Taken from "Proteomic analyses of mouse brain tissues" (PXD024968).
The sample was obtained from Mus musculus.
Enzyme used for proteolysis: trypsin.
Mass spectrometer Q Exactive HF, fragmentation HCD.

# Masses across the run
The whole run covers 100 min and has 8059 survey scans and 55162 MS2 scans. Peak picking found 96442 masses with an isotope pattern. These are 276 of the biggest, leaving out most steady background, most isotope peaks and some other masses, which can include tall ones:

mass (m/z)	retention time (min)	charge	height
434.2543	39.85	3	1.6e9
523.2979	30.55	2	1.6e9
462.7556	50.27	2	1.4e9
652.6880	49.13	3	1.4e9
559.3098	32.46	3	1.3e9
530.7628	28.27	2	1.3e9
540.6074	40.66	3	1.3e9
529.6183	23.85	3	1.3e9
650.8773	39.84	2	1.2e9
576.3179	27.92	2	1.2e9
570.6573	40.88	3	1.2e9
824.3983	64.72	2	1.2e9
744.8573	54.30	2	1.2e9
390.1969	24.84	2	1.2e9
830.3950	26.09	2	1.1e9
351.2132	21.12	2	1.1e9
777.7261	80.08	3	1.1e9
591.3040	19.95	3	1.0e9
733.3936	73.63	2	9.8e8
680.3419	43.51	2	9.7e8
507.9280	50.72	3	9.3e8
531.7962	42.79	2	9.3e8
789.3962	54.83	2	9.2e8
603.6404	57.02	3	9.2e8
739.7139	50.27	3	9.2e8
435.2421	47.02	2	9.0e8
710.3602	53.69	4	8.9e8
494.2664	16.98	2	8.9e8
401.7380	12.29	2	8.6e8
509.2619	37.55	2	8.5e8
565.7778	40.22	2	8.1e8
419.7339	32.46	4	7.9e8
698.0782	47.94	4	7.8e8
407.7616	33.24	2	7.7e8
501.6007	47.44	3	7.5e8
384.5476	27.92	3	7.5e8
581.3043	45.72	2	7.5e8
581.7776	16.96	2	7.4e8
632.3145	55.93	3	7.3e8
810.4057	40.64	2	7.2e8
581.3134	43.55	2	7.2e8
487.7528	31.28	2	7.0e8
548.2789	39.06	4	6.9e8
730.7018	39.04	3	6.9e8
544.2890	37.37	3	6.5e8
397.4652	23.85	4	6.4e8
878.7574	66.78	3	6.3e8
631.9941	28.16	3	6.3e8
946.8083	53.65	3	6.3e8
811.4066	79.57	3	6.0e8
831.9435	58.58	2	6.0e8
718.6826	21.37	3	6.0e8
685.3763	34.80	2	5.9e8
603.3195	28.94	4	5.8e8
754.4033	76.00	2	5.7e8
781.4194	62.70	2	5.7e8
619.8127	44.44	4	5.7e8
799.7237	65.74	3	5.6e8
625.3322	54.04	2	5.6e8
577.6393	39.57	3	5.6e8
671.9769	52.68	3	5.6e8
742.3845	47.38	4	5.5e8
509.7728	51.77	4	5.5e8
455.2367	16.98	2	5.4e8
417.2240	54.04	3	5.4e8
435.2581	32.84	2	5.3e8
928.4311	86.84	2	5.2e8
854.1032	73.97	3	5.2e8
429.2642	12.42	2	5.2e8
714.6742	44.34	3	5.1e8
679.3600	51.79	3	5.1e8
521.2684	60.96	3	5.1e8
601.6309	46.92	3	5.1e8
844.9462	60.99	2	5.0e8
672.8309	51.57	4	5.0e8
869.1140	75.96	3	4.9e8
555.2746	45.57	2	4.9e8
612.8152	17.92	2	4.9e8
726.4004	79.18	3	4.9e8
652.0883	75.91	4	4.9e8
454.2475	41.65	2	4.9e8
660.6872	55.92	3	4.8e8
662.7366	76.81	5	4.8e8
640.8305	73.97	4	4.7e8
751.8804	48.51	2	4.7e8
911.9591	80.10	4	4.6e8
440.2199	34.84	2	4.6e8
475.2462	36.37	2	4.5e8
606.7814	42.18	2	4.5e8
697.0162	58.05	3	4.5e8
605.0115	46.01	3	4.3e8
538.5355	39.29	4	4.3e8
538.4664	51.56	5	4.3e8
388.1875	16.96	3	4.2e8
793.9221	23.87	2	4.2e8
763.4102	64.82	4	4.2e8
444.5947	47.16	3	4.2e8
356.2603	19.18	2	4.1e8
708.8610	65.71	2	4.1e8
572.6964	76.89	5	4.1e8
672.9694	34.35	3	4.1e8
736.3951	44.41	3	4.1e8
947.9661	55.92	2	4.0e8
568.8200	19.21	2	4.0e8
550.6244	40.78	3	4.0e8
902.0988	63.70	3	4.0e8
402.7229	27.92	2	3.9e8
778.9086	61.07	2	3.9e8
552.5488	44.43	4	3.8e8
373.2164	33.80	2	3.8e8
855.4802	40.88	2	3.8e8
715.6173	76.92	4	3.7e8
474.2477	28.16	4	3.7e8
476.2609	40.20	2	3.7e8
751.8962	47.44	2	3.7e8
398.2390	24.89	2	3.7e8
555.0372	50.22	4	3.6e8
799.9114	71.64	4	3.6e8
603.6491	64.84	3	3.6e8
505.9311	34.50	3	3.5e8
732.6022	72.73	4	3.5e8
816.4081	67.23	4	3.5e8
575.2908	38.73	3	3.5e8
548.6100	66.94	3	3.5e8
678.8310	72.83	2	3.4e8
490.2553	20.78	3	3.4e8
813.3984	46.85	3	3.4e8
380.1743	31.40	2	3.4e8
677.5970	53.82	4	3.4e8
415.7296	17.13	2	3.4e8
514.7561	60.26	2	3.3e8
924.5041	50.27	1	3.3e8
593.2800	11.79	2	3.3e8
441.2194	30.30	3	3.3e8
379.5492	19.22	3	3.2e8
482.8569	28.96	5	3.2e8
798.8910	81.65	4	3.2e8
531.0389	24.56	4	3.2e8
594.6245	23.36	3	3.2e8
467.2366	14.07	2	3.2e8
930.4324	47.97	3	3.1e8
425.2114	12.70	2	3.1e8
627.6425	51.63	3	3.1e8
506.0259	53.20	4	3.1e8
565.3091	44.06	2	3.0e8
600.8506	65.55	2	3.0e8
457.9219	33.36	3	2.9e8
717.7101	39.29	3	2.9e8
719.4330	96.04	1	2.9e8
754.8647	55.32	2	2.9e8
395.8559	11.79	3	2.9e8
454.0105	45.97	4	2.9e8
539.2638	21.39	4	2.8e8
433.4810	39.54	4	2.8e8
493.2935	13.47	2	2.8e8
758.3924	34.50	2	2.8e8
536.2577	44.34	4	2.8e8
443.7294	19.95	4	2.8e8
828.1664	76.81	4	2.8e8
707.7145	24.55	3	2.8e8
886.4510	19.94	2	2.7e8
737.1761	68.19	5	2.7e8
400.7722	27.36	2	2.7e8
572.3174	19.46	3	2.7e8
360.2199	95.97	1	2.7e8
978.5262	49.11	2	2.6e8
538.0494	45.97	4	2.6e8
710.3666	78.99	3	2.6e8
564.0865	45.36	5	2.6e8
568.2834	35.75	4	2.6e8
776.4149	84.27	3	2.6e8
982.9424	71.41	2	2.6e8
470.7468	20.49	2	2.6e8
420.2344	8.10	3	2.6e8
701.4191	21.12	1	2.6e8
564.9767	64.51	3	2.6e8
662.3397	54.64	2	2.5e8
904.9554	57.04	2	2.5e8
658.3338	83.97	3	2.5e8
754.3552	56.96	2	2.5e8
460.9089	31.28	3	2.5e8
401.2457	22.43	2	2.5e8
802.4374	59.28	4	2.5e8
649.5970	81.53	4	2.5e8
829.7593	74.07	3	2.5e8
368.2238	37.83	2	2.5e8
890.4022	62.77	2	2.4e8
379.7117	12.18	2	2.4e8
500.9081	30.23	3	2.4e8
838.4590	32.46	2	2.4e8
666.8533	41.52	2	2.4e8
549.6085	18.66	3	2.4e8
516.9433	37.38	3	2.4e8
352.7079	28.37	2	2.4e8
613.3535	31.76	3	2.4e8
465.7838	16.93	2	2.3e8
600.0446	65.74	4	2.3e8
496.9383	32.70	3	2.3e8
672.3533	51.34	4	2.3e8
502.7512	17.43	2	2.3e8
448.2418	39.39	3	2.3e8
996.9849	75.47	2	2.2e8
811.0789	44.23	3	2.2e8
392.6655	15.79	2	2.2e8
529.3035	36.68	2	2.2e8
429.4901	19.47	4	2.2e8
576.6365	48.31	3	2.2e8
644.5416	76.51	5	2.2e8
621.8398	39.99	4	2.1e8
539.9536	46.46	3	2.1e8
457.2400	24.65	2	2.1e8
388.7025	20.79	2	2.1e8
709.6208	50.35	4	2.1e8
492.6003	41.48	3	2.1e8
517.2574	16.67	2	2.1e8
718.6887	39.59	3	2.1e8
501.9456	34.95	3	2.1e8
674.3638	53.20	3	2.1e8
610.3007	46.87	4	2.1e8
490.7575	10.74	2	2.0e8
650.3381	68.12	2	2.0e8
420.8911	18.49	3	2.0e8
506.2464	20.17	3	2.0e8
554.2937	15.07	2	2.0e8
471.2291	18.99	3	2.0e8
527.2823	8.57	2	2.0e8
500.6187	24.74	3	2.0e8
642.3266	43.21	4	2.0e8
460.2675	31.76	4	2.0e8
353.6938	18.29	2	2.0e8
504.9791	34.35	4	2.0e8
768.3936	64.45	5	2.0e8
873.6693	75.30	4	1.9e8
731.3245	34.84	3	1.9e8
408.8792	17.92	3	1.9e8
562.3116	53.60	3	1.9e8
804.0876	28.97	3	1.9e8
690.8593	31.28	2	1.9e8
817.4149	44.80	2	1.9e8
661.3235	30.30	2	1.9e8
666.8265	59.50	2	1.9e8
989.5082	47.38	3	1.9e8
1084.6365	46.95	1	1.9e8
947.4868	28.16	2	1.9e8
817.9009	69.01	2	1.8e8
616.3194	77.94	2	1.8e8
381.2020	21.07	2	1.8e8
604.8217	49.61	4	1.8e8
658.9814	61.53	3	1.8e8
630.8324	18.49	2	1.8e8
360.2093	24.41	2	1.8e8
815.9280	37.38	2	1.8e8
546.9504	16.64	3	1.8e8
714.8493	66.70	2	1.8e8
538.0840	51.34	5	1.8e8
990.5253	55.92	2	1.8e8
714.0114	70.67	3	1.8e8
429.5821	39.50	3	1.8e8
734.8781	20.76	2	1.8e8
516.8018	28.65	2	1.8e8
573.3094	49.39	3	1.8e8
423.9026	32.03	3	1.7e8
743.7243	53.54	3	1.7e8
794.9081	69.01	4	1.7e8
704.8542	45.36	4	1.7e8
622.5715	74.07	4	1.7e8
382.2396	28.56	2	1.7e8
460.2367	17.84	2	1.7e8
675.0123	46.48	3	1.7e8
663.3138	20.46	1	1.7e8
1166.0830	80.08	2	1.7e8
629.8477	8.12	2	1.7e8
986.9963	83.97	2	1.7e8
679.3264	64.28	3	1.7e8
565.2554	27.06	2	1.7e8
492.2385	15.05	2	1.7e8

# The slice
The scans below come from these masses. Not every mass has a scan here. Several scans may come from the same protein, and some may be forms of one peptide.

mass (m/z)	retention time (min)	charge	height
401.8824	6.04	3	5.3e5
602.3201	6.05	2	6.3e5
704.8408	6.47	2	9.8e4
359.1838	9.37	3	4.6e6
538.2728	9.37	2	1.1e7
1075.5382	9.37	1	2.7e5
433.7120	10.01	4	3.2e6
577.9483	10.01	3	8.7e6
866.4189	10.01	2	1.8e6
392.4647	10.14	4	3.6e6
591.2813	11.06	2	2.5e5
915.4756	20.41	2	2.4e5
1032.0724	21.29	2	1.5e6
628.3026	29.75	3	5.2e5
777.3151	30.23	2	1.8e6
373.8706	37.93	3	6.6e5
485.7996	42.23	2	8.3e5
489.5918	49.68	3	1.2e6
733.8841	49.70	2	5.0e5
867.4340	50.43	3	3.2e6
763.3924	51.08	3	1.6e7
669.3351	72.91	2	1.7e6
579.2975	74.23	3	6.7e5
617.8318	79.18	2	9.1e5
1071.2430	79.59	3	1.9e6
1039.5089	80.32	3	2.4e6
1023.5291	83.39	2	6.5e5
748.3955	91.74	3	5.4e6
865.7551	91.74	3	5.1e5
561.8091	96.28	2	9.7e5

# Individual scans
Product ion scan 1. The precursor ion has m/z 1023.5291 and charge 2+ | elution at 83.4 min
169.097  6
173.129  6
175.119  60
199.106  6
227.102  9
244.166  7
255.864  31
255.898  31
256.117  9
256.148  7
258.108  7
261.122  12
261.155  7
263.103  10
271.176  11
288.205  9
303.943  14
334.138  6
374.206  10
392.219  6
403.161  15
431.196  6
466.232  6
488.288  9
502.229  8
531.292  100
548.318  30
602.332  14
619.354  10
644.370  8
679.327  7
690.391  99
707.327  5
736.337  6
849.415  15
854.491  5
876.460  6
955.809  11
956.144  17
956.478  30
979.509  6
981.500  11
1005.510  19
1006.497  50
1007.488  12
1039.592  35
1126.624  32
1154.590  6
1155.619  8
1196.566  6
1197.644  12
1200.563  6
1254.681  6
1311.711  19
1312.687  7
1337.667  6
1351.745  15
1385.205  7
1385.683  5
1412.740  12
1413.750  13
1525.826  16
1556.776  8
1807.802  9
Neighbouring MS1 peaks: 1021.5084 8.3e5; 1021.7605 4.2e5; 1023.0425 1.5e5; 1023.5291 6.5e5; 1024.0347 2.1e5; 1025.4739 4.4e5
Labelled peaks: y1 at 175.119, y5 at 644.370, y9 at 1039.592, y10 at 1126.624, y11 at 1197.644, y12 at 1311.711, y13 at 1412.740, y14 at 1525.826, b2 at 263.103, b3 at 334.138, b10 at 1006.497, b4-H2O at 403.161, b5-H2O at 502.229, y13 M+1 at 1413.750
Sequences that fit:
1) DFASVLTNASPQAVNLLER isolated at M+1 (0.50)
2) DFASVLTN[+0.9840]ASPQAVNLLER (0.35)
3) something unlisted (0.15)
The 1 Da shift has two readings: isotope or deamidation.
Protein: Mitogen-activated protein kinase 12 (Mapk12, O08911)

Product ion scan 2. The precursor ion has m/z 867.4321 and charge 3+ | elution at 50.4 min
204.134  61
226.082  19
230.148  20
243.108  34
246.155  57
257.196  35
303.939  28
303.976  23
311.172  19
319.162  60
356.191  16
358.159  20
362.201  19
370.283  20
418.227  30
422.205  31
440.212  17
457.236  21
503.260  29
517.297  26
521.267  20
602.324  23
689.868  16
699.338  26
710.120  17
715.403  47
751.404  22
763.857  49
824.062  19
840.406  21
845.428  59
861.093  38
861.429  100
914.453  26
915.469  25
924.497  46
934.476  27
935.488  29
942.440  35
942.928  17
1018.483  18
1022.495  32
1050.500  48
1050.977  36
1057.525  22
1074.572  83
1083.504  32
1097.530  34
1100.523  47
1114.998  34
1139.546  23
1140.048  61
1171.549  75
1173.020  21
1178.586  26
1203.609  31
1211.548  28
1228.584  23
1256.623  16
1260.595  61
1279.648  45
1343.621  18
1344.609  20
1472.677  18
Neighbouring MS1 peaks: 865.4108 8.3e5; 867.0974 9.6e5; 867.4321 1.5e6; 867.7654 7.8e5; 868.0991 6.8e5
Labelled peaks: y2 at 204.134, y3 at 319.162, y4 at 418.227, y5 at 517.297, y7 at 751.404, y8 at 914.453, y10 at 1100.523, y11 at 1228.584, y12 at 1343.621, y13 at 1472.677, y18^2 at 1022.495, b2 at 243.108, b3 at 356.191, b4 at 457.236, y10-NH3 at 1083.504, y11-NH3 at 1211.548, b2-NH3 at 226.082, b4-NH3 at 440.212, p-H2O^3 at 861.093, p-NH3^3 at 861.429
Sequences that fit:
1) QNLTVKDVTKEDQGEYSFVVDGK isolated at M+1 (0.90)
Protein: Titin (Ttn, A2ASS6)

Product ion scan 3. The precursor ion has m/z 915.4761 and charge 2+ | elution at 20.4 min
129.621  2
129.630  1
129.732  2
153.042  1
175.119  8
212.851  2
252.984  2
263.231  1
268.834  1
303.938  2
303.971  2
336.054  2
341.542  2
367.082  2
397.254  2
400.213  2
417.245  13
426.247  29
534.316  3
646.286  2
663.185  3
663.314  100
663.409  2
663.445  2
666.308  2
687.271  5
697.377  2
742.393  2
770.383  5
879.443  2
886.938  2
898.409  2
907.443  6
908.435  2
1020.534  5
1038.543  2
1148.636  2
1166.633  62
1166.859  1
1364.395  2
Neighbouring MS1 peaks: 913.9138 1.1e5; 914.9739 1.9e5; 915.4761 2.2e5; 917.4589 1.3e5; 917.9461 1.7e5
Labelled peaks: y1 at 175.119, b7 at 770.383, b8 at 907.443, a7 at 742.393
Sequences that fit:
1) ERPSGSRHYERSVIR isolated at M+1 (0.30)
2) something unlisted (0.70)

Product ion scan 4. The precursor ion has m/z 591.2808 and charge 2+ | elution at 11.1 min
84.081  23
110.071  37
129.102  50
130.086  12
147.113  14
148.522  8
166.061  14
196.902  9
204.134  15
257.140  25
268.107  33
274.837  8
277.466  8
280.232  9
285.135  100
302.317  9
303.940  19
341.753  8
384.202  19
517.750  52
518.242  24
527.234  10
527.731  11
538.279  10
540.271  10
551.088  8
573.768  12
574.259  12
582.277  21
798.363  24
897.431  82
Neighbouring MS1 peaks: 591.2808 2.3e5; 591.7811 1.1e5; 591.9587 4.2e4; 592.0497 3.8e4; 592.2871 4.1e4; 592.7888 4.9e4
Labelled peaks: y1 at 147.113, y2 at 204.134, y5 at 540.271, y7 at 798.363, y8 at 897.431, y9^2 at 517.750, b2 at 285.135, b3 at 384.202, y1-H2O at 129.102, y1-NH3 at 130.086, a2 at 257.140, p-H2O^2 at 582.277, immonium K-NH3 at 84.081, immonium H at 110.071
Sequences that fit:
1) FHVEEEGKGK + a sodium ion in place of a proton (+21.982 Da) (site open) (0.90)
Protein: Phosphoglycerate kinase 1 (Pgk1, P09411) (or a close relative)

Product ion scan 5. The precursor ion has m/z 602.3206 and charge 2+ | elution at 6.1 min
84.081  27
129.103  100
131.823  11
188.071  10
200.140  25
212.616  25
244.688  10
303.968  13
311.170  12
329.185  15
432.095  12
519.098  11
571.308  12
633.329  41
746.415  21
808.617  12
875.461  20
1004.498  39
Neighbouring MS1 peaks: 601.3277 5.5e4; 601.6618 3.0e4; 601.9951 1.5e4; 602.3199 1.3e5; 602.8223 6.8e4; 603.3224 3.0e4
Labelled peaks: y6 at 633.329, y7 at 746.415, y8 at 875.461, y9 at 1004.498, b2 at 200.140, b3 at 329.185, b5 at 571.308, y1-H2O at 129.103, b3-H2O at 311.170, immonium K-NH3 at 84.081
Sequences that fit:
1) AKEELGEGSRK (0.90)
Protein: Trimeric intracellular cation channel type A (Tmem38a, Q3TMP8)

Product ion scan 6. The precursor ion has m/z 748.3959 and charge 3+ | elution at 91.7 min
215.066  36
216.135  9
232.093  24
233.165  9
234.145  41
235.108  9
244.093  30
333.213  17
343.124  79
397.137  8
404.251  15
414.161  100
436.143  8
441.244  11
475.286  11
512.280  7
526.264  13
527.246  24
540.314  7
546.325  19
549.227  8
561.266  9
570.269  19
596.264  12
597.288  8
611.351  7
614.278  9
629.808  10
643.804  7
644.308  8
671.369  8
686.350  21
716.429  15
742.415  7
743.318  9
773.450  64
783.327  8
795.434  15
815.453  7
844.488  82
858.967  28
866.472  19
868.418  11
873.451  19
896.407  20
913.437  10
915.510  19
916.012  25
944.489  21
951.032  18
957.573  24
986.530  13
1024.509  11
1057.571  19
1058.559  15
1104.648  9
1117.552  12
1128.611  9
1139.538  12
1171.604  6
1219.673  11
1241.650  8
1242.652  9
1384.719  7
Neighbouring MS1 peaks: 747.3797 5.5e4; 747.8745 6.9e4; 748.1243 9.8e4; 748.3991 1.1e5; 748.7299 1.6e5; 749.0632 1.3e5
Labelled peaks: -
Sequences that fit: no confident match

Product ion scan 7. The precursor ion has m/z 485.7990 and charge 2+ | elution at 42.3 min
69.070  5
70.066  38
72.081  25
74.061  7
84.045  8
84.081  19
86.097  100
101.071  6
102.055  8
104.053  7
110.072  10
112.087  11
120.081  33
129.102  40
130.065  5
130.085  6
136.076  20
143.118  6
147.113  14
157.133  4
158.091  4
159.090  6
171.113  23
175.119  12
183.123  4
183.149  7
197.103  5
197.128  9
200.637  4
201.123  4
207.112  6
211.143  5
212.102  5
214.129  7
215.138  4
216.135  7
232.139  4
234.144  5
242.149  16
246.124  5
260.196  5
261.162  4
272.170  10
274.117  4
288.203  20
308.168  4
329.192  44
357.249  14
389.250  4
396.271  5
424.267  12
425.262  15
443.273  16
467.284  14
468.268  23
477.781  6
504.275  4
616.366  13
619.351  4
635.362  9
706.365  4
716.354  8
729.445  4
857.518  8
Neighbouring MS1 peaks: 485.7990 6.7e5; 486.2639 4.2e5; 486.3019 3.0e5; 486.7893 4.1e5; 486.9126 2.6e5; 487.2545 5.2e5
Labelled peaks: y1 at 147.113, y2 at 260.196, y3 at 357.249, y6 at 616.366, y7 at 729.445, b2 at 171.113, b3 at 242.149, y1-H2O at 129.102, y1-NH3 at 130.085, a2 at 143.118, immonium P at 70.066, immonium T at 74.061, immonium K-NH3 at 84.081, immonium L/I at 86.097
Sequences that fit:
1) IGALSATPLK (0.99)
Protein: Myomesin-3 (Myom3, A2ABU4)

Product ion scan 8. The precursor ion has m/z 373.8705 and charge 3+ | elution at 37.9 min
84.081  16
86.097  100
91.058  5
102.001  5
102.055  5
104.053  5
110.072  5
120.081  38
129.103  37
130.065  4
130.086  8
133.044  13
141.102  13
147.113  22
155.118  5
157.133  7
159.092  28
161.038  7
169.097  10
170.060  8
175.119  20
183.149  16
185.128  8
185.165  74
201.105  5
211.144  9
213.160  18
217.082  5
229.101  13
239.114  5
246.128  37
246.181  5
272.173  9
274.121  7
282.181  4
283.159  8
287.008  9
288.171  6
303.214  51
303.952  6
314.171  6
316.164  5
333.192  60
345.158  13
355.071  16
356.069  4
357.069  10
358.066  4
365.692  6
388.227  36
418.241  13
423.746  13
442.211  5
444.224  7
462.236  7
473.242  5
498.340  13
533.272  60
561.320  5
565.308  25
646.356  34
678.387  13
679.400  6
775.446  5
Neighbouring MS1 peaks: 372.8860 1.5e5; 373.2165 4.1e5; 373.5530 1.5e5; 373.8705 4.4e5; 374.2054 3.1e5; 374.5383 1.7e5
Labelled peaks: y1 at 175.119, y2 at 303.214, y3 at 418.241, y4 at 565.308, y4^2 at 283.159, y5 at 678.387, y6 at 775.446, y6^2 at 388.227, y7^2 at 423.746, b2 at 274.121, b3 at 345.158, b4 at 442.211, b8^2 at 473.242, a1 at 133.044, a2 at 246.128, internal IAP at 282.181, immonium K-NH3 at 84.081, immonium L/I at 86.097, immonium F at 120.081
Sequences that fit:
1) C[+57.0215]IAPIFDKR (0.99)
Protein: Myopalladin (Mypn, Q5DTJ9)

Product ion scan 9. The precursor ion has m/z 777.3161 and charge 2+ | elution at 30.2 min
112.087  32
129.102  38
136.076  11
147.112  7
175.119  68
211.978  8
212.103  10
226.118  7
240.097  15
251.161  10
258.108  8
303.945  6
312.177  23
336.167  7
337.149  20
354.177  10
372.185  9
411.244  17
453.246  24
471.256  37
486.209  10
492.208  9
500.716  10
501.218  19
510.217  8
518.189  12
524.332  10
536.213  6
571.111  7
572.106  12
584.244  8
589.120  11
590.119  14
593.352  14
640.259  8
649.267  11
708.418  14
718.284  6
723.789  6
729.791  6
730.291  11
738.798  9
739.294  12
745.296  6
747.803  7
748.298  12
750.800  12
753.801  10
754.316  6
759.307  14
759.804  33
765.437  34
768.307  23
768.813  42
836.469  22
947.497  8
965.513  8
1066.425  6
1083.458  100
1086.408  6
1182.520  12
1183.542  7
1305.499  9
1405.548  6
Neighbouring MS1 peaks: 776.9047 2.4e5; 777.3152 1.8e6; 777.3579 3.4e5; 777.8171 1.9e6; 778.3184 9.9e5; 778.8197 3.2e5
Labelled peaks: -
Sequences that fit: none found

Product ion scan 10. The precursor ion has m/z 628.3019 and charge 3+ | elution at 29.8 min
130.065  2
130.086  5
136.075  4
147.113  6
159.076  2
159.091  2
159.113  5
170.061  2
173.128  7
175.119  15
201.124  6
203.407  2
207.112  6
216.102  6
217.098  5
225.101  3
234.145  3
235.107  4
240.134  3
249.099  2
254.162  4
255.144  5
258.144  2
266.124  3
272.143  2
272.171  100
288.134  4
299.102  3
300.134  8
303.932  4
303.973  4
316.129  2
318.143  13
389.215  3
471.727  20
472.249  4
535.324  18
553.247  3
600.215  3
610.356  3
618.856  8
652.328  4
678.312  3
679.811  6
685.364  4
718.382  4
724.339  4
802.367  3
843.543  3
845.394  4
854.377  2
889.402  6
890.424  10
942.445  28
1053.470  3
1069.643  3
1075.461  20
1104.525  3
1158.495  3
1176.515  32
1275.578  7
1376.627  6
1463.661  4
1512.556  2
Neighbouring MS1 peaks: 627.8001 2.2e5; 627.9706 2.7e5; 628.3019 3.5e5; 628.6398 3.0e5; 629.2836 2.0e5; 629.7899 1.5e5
Labelled peaks: -
Sequences that fit: unassigned

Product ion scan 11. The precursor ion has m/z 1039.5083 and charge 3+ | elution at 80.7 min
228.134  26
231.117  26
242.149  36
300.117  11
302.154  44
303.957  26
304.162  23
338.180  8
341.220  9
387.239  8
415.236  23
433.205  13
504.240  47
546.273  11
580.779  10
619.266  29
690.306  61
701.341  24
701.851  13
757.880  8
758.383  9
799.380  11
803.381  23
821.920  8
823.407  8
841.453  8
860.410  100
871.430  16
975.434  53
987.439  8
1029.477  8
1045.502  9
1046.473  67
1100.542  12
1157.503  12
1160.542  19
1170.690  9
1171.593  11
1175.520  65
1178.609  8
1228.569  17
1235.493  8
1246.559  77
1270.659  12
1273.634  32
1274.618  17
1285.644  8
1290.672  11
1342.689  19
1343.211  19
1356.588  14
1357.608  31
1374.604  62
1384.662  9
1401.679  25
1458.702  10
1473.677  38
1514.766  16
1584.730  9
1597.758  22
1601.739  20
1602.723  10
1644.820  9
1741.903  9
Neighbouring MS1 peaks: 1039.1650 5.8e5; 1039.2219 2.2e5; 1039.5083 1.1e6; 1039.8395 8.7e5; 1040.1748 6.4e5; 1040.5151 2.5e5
Labelled peaks: -
Sequences that fit: unidentified
A peptide near this m/z would explain some peaks: MVALMQEKNDLQLQVQAEADGLADAEER [z=3] - b2 at 231.117, b3 at 302.154, y2 at 304.162, b4 at 415.236, y3 at 433.205, y4 at 504.240, y5 at 619.266, y6 at 690.306, b7 at 803.381, y8 at 860.410, y9 at 975.434, y10 at 1046.473, b10 at 1160.542, y11 at 1175.520, y12 at 1246.559, b11 at 1273.634, b12 at 1401.679, y14 at 1473.677, b13 at 1514.766, y15 at 1601.739, b15 at 1741.903

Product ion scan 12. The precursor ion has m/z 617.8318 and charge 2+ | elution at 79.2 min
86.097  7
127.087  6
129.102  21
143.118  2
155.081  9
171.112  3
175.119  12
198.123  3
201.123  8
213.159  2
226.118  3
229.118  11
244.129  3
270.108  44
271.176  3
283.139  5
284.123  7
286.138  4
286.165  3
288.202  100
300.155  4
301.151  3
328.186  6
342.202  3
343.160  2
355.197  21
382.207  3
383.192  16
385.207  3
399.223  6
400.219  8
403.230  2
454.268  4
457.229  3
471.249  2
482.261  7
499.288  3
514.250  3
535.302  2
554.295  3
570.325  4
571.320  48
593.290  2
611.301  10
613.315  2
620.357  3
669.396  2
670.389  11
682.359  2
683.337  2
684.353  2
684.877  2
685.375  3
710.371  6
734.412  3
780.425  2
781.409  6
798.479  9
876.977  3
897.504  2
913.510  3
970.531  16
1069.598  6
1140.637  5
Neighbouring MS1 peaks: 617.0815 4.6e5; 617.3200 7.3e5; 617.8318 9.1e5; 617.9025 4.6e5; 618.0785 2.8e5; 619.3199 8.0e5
Labelled peaks: -
Sequences that fit: unassigned

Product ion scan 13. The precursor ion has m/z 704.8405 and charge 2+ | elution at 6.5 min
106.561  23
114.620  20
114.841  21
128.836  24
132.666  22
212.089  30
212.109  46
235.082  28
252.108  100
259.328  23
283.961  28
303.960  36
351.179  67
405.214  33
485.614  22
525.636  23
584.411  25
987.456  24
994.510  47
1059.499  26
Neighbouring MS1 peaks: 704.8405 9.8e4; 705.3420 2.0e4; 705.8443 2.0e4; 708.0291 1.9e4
Labelled peaks: y5 at 405.214, y10 at 987.456, b2 at 252.108, b3 at 351.179, y11-CH4SO at 994.510, b2-NH3 at 235.082
Sequences that fit:
1) NHVAGQM[+15.9949]LHGGGSK (0.90)
Protein: Carnitine O-acetyltransferase (Crat, P47934)

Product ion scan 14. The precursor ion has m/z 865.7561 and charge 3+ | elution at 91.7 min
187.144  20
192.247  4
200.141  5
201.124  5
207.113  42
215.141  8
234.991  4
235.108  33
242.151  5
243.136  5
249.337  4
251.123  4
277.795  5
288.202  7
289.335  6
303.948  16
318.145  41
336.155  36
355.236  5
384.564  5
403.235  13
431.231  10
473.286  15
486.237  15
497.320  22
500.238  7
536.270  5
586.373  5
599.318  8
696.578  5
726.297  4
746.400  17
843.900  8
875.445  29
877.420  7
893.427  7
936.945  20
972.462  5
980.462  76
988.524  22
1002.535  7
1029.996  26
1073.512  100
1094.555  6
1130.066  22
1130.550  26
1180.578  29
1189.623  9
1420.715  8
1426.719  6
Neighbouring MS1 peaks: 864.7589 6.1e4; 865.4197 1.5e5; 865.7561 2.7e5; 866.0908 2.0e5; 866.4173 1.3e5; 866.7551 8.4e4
Labelled peaks: -
Sequences that fit: no peptide assigned

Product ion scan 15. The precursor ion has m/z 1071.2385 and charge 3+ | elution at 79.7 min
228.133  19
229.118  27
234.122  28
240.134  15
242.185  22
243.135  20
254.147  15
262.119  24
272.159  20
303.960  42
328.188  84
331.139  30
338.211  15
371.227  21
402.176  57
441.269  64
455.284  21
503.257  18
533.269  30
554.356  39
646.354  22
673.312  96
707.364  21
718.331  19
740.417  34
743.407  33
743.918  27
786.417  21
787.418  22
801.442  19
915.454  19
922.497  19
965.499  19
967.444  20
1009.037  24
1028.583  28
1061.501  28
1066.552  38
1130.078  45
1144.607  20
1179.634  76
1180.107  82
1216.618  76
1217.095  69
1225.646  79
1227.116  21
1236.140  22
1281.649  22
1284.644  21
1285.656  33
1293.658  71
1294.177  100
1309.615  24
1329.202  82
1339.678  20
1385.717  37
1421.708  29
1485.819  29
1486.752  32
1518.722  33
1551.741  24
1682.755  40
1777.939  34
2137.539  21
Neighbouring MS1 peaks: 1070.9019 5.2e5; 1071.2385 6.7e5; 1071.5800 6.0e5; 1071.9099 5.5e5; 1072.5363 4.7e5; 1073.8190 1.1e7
Labelled peaks: y12 at 1485.819, y16^2 at 965.499, y17^2 at 1009.037, y19^2 at 1130.078, y20^2 at 1179.634, y21^2 at 1236.140, y22^2 at 1293.658, y23^2 at 1329.202, y24^2 at 1385.717, b3 at 328.188, b4 at 441.269, b5 at 554.356, b7 at 740.417, y22-H2O^2 at 1284.644, internal IEK at 371.227, internal VELL at 455.284
Sequences that fit:
1) VVELLADIVQNSSLEDSQIEKERDVILR isolated at M+1 (0.85)
2) something unlisted (0.15)
Protein: Cytochrome b-c1 complex subunit 1, mitochondrial (Uqcrc1, Q9CZ13)

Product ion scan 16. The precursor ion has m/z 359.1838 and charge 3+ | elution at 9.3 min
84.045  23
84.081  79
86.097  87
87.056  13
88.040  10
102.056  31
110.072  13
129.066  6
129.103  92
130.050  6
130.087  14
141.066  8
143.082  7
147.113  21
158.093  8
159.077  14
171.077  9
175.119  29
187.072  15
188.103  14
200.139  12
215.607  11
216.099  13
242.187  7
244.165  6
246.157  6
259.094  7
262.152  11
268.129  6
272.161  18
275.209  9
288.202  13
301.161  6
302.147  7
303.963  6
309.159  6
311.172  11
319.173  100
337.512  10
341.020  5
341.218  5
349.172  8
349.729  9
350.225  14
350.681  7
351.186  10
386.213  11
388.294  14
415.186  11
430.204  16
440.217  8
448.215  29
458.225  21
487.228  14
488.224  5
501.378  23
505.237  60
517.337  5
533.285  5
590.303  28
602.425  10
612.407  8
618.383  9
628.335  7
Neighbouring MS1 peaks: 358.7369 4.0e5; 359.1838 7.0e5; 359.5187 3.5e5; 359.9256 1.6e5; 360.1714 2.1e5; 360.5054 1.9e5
Labelled peaks: y1 at 175.119, y2 at 262.152, y3 at 319.173, y4 at 448.215, y5 at 505.237, b2 at 200.139, b4 at 458.225, b6 at 628.335, y1-NH3 at 158.093, y3-H2O at 301.161, y3-NH3 at 302.147, y4-H2O at 430.204, y4-H2O^2 at 215.607, y4-NH3^2 at 216.099, y5-H2O at 487.228, b3-H2O at 311.172, b4-H2O at 440.217, internal GE-CO at 159.077, internal GE at 187.072, internal EE at 259.094, immonium E-H2O at 84.045, immonium K-NH3 at 84.081, immonium L/I at 86.097, immonium E at 102.056
Sequences that fit:
1) AKEELGEGSR (0.99)
Protein: Trimeric intracellular cation channel type A (Tmem38a, Q3TMP8)

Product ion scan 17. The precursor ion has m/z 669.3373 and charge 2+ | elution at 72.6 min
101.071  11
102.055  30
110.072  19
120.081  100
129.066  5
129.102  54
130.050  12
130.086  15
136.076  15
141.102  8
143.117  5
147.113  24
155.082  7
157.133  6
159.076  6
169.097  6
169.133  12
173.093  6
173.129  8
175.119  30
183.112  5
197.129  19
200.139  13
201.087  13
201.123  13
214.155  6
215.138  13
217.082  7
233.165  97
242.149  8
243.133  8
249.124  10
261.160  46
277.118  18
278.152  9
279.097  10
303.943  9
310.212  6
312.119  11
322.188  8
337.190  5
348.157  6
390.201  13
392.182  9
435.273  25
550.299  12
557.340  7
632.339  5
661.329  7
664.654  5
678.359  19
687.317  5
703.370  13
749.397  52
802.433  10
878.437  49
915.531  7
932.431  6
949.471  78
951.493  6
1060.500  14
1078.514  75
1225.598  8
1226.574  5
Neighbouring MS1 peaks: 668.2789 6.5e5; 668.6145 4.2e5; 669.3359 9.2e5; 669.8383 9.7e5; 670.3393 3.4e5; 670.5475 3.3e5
Labelled peaks: y1 at 147.113, y2 at 261.160, y8 at 951.493, b7 at 878.437, b8 at 949.471, y1-H2O at 129.102, y1-NH3 at 130.086, b8-NH3 at 932.431, b9-NH3 at 1060.500, a1 at 102.055, immonium Q at 101.071
Sequences that fit:
1) EEKVELQAQNK and a sodium ion in place of a proton (+21.982 Da), position not fixed by the fragments (0.90)
Protein: Centriole and centriolar satellite protein OFD1 (Ofd1, Q80Z25)

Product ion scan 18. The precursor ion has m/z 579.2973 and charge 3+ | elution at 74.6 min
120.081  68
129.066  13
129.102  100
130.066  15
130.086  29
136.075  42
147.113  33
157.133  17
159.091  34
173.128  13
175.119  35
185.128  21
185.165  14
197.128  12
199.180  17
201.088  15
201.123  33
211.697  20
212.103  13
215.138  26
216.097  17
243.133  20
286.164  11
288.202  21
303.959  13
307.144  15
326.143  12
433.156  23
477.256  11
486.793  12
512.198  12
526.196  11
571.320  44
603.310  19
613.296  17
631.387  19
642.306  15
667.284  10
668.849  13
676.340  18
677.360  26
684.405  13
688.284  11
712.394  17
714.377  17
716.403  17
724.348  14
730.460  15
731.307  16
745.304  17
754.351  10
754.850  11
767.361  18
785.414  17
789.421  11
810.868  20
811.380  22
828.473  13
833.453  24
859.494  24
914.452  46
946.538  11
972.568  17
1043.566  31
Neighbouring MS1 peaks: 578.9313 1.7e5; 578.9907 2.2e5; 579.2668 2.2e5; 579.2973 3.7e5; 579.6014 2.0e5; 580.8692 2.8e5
Labelled peaks: -
Sequences that fit: unassigned

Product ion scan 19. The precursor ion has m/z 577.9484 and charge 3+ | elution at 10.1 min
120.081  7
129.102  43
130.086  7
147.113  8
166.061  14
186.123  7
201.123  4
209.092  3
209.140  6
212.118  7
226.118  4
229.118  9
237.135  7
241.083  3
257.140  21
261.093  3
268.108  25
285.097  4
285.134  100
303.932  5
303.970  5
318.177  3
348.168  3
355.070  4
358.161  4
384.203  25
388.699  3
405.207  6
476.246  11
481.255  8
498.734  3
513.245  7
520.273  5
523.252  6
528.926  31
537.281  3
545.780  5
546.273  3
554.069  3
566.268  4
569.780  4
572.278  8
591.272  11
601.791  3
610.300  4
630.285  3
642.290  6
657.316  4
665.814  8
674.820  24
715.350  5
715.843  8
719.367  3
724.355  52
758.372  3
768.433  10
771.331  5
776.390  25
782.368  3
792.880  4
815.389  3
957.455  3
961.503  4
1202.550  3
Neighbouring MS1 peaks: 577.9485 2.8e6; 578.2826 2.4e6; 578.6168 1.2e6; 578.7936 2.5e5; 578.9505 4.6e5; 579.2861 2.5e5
Relative to scan 4, the neutral mass is about 550.28 Da heavier. Shared peaks include scan 4's b2, b3 and y1. Shifted by that mass, divided by the ion's charge: that scan's y9^2 to 792.880 (y15^2 here).
Labelled peaks: y1 at 147.113, y3 at 318.177, y4 at 405.207, y5 at 476.246, y6 at 591.272, y7 at 719.367, y8 at 776.390, y8^2 at 388.699, y10 at 961.503, y10^2 at 481.255, y11^2 at 545.780, y12^2 at 610.300, y13^2 at 674.820, y14^2 at 724.355, y15^2 at 792.880, y15^3 at 528.926, b2 at 285.134, b3 at 384.203, b4 at 513.245, b5 at 642.290, b6 at 771.331, y1-H2O at 129.102, y1-NH3 at 130.086, y8-H2O at 758.372, y12-NH3^2 at 601.791, y13-H2O^2 at 665.814, y14-H2O^2 at 715.350, y14-NH3^2 at 715.843, a2 at 257.140, p-NH3^3 at 572.278, internal GK at 186.123, internal VE-CO at 201.123, internal HV-CO at 209.140, internal VE at 229.118, internal HV at 237.135, internal VEE at 358.161, immonium F at 120.081
Sequences that fit:
1) FHVEEEGKGKDASGNK (0.99)
Protein: Phosphoglycerate kinase 1 (Pgk1, P09411)

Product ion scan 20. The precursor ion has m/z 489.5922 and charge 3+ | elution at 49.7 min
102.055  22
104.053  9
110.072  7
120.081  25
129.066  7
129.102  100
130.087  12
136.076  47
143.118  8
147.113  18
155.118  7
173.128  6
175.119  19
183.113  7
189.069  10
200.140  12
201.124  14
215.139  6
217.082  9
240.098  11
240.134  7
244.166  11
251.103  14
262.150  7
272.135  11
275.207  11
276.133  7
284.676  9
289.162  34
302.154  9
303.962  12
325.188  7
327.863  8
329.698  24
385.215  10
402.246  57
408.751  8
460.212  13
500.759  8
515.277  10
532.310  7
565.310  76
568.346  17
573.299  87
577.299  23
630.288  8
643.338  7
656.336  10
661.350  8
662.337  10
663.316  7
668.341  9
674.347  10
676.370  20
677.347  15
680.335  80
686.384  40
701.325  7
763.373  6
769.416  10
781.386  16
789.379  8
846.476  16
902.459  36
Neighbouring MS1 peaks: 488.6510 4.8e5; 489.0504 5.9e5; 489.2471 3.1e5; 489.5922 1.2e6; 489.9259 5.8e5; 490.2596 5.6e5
Labelled peaks: y1 at 175.119, y2 at 289.162, y3 at 402.246, y4 at 565.310, y5 at 680.335, y6 at 781.386, y11^2 at 677.347, b2 at 201.124, b5 at 573.299, b6 at 686.384, b8 at 902.459, y2-NH3 at 272.135, y5-NH3 at 663.316, y6-H2O at 763.373, y11-H2O^2 at 668.341, b2-H2O at 183.113, b7-H2O at 769.416, a2 at 173.128, internal LT at 215.139, internal TD at 217.082, internal SRTD at 460.212, immonium Y at 136.076
Sequences that fit:
1) LSRTDLTDYLNR (0.99)
Protein: Cytochrome b-c1 complex subunit 1, mitochondrial (Uqcrc1, Q9CZ13)

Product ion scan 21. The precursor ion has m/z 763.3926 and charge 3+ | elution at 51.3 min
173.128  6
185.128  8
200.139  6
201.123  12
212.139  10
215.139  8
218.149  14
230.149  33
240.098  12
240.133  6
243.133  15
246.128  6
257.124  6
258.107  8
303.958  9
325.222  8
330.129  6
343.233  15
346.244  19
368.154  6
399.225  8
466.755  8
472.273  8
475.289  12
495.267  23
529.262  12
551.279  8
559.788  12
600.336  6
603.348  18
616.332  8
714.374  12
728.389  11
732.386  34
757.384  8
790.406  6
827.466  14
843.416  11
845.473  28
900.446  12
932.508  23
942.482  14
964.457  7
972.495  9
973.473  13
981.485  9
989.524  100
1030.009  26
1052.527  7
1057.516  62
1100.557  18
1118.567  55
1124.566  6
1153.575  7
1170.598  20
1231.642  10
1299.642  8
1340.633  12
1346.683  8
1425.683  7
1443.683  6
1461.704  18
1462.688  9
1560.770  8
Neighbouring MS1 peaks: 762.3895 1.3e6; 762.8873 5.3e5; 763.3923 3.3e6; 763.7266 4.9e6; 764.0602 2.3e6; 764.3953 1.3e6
Labelled peaks: -
Sequences that fit: no peptide assigned

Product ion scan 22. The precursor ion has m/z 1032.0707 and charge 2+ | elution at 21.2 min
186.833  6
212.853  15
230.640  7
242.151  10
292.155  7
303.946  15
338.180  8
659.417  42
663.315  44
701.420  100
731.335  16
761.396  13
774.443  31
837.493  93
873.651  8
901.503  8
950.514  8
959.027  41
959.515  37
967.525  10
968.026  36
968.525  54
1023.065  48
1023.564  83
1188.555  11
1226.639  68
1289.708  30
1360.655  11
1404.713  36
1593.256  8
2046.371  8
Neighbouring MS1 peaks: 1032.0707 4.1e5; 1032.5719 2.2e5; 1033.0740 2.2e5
Labelled peaks: -
Sequences that fit: no peptide assigned

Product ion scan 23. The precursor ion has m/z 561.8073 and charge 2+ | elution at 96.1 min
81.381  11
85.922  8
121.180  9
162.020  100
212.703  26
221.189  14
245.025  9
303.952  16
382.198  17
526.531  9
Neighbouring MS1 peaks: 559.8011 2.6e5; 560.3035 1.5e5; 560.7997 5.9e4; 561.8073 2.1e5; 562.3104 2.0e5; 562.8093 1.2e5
Labelled peaks: b3 at 382.198
Sequences that fit:
1) IMHEVLQPR (0.60)
2) something unlisted (0.40)
Protein: Predicted gene, 19410 (Gm19410, A0A140LJC7), if the peptide is right

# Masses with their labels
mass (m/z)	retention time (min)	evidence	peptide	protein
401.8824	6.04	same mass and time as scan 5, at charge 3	AKEELGEGSRK	Tmem38a
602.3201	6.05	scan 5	AKEELGEGSRK	Tmem38a
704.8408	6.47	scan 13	NHVAGQM[+15.9949]LHGGGSK	Crat
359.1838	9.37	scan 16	AKEELGEGSR	Tmem38a
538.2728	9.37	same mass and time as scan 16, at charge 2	AKEELGEGSR	Tmem38a
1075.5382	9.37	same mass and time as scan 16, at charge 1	AKEELGEGSR	Tmem38a
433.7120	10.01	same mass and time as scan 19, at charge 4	FHVEEEGKGKDASGNK	Pgk1
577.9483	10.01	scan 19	FHVEEEGKGKDASGNK	Pgk1
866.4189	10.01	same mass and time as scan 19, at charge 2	FHVEEEGKGKDASGNK	Pgk1
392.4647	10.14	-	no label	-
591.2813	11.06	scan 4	FHVEEEGKGK, carrying a sodium ion in place of a proton (+21.982 Da) at an undetermined site	Pgk1 (or a close relative)
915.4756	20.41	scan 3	ERPSGSRHYERSVIR isolated at M+1 (only a guess)	-
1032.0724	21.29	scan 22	no label	-
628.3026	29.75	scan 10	no label	-
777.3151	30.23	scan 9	no label	-
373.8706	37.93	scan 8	C[+57.0215]IAPIFDKR	Mypn
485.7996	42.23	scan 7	IGALSATPLK	Myom3
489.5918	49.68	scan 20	LSRTDLTDYLNR	Uqcrc1
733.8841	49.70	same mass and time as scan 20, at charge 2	LSRTDLTDYLNR	Uqcrc1
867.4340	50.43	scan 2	QNLTVKDVTKEDQGEYSFVVDGK isolated at M+1	Ttn
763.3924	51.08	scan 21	no label	-
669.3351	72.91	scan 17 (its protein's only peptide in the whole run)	EEKVELQAQNK + a sodium ion in place of a proton (+21.982 Da) (site open)	Ofd1 (rests on one peptide)
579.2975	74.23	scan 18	no label	-
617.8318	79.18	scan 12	no label	-
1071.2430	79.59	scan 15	VVELLADIVQNSSLEDSQIEKERDVILR isolated at M+1	Uqcrc1
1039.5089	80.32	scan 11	no label	-
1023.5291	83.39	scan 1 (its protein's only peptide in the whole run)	DFASVLTNASPQAVNLLER isolated at M+1 (uncertain)	Mapk12 (rests on one peptide)
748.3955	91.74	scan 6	no label	-
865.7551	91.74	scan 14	no label	-
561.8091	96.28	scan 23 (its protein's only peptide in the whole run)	IMHEVLQPR (uncertain)	Predicted gene, 19410 (A0A140LJC7), if the peptide is right (rests on one peptide)

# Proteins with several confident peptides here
- Scans 4 and 19: 2 peptides of Phosphoglycerate kinase 1 (Pgk1, P09411). These scans cover residues 124-139 of its 417 residues. 1 of the peptides could also come from a close relative.
- Scans 5 and 16: 2 peptides of Trimeric intracellular cation channel type A (Tmem38a, Q3TMP8). These scans cover residues 281-291 of its 298 residues.
- Scans 15 and 20: 2 peptides of Cytochrome b-c1 complex subunit 1, mitochondrial (Uqcrc1, Q9CZ13). These scans cover residues 143-170 and 211-222 of its 480 residues.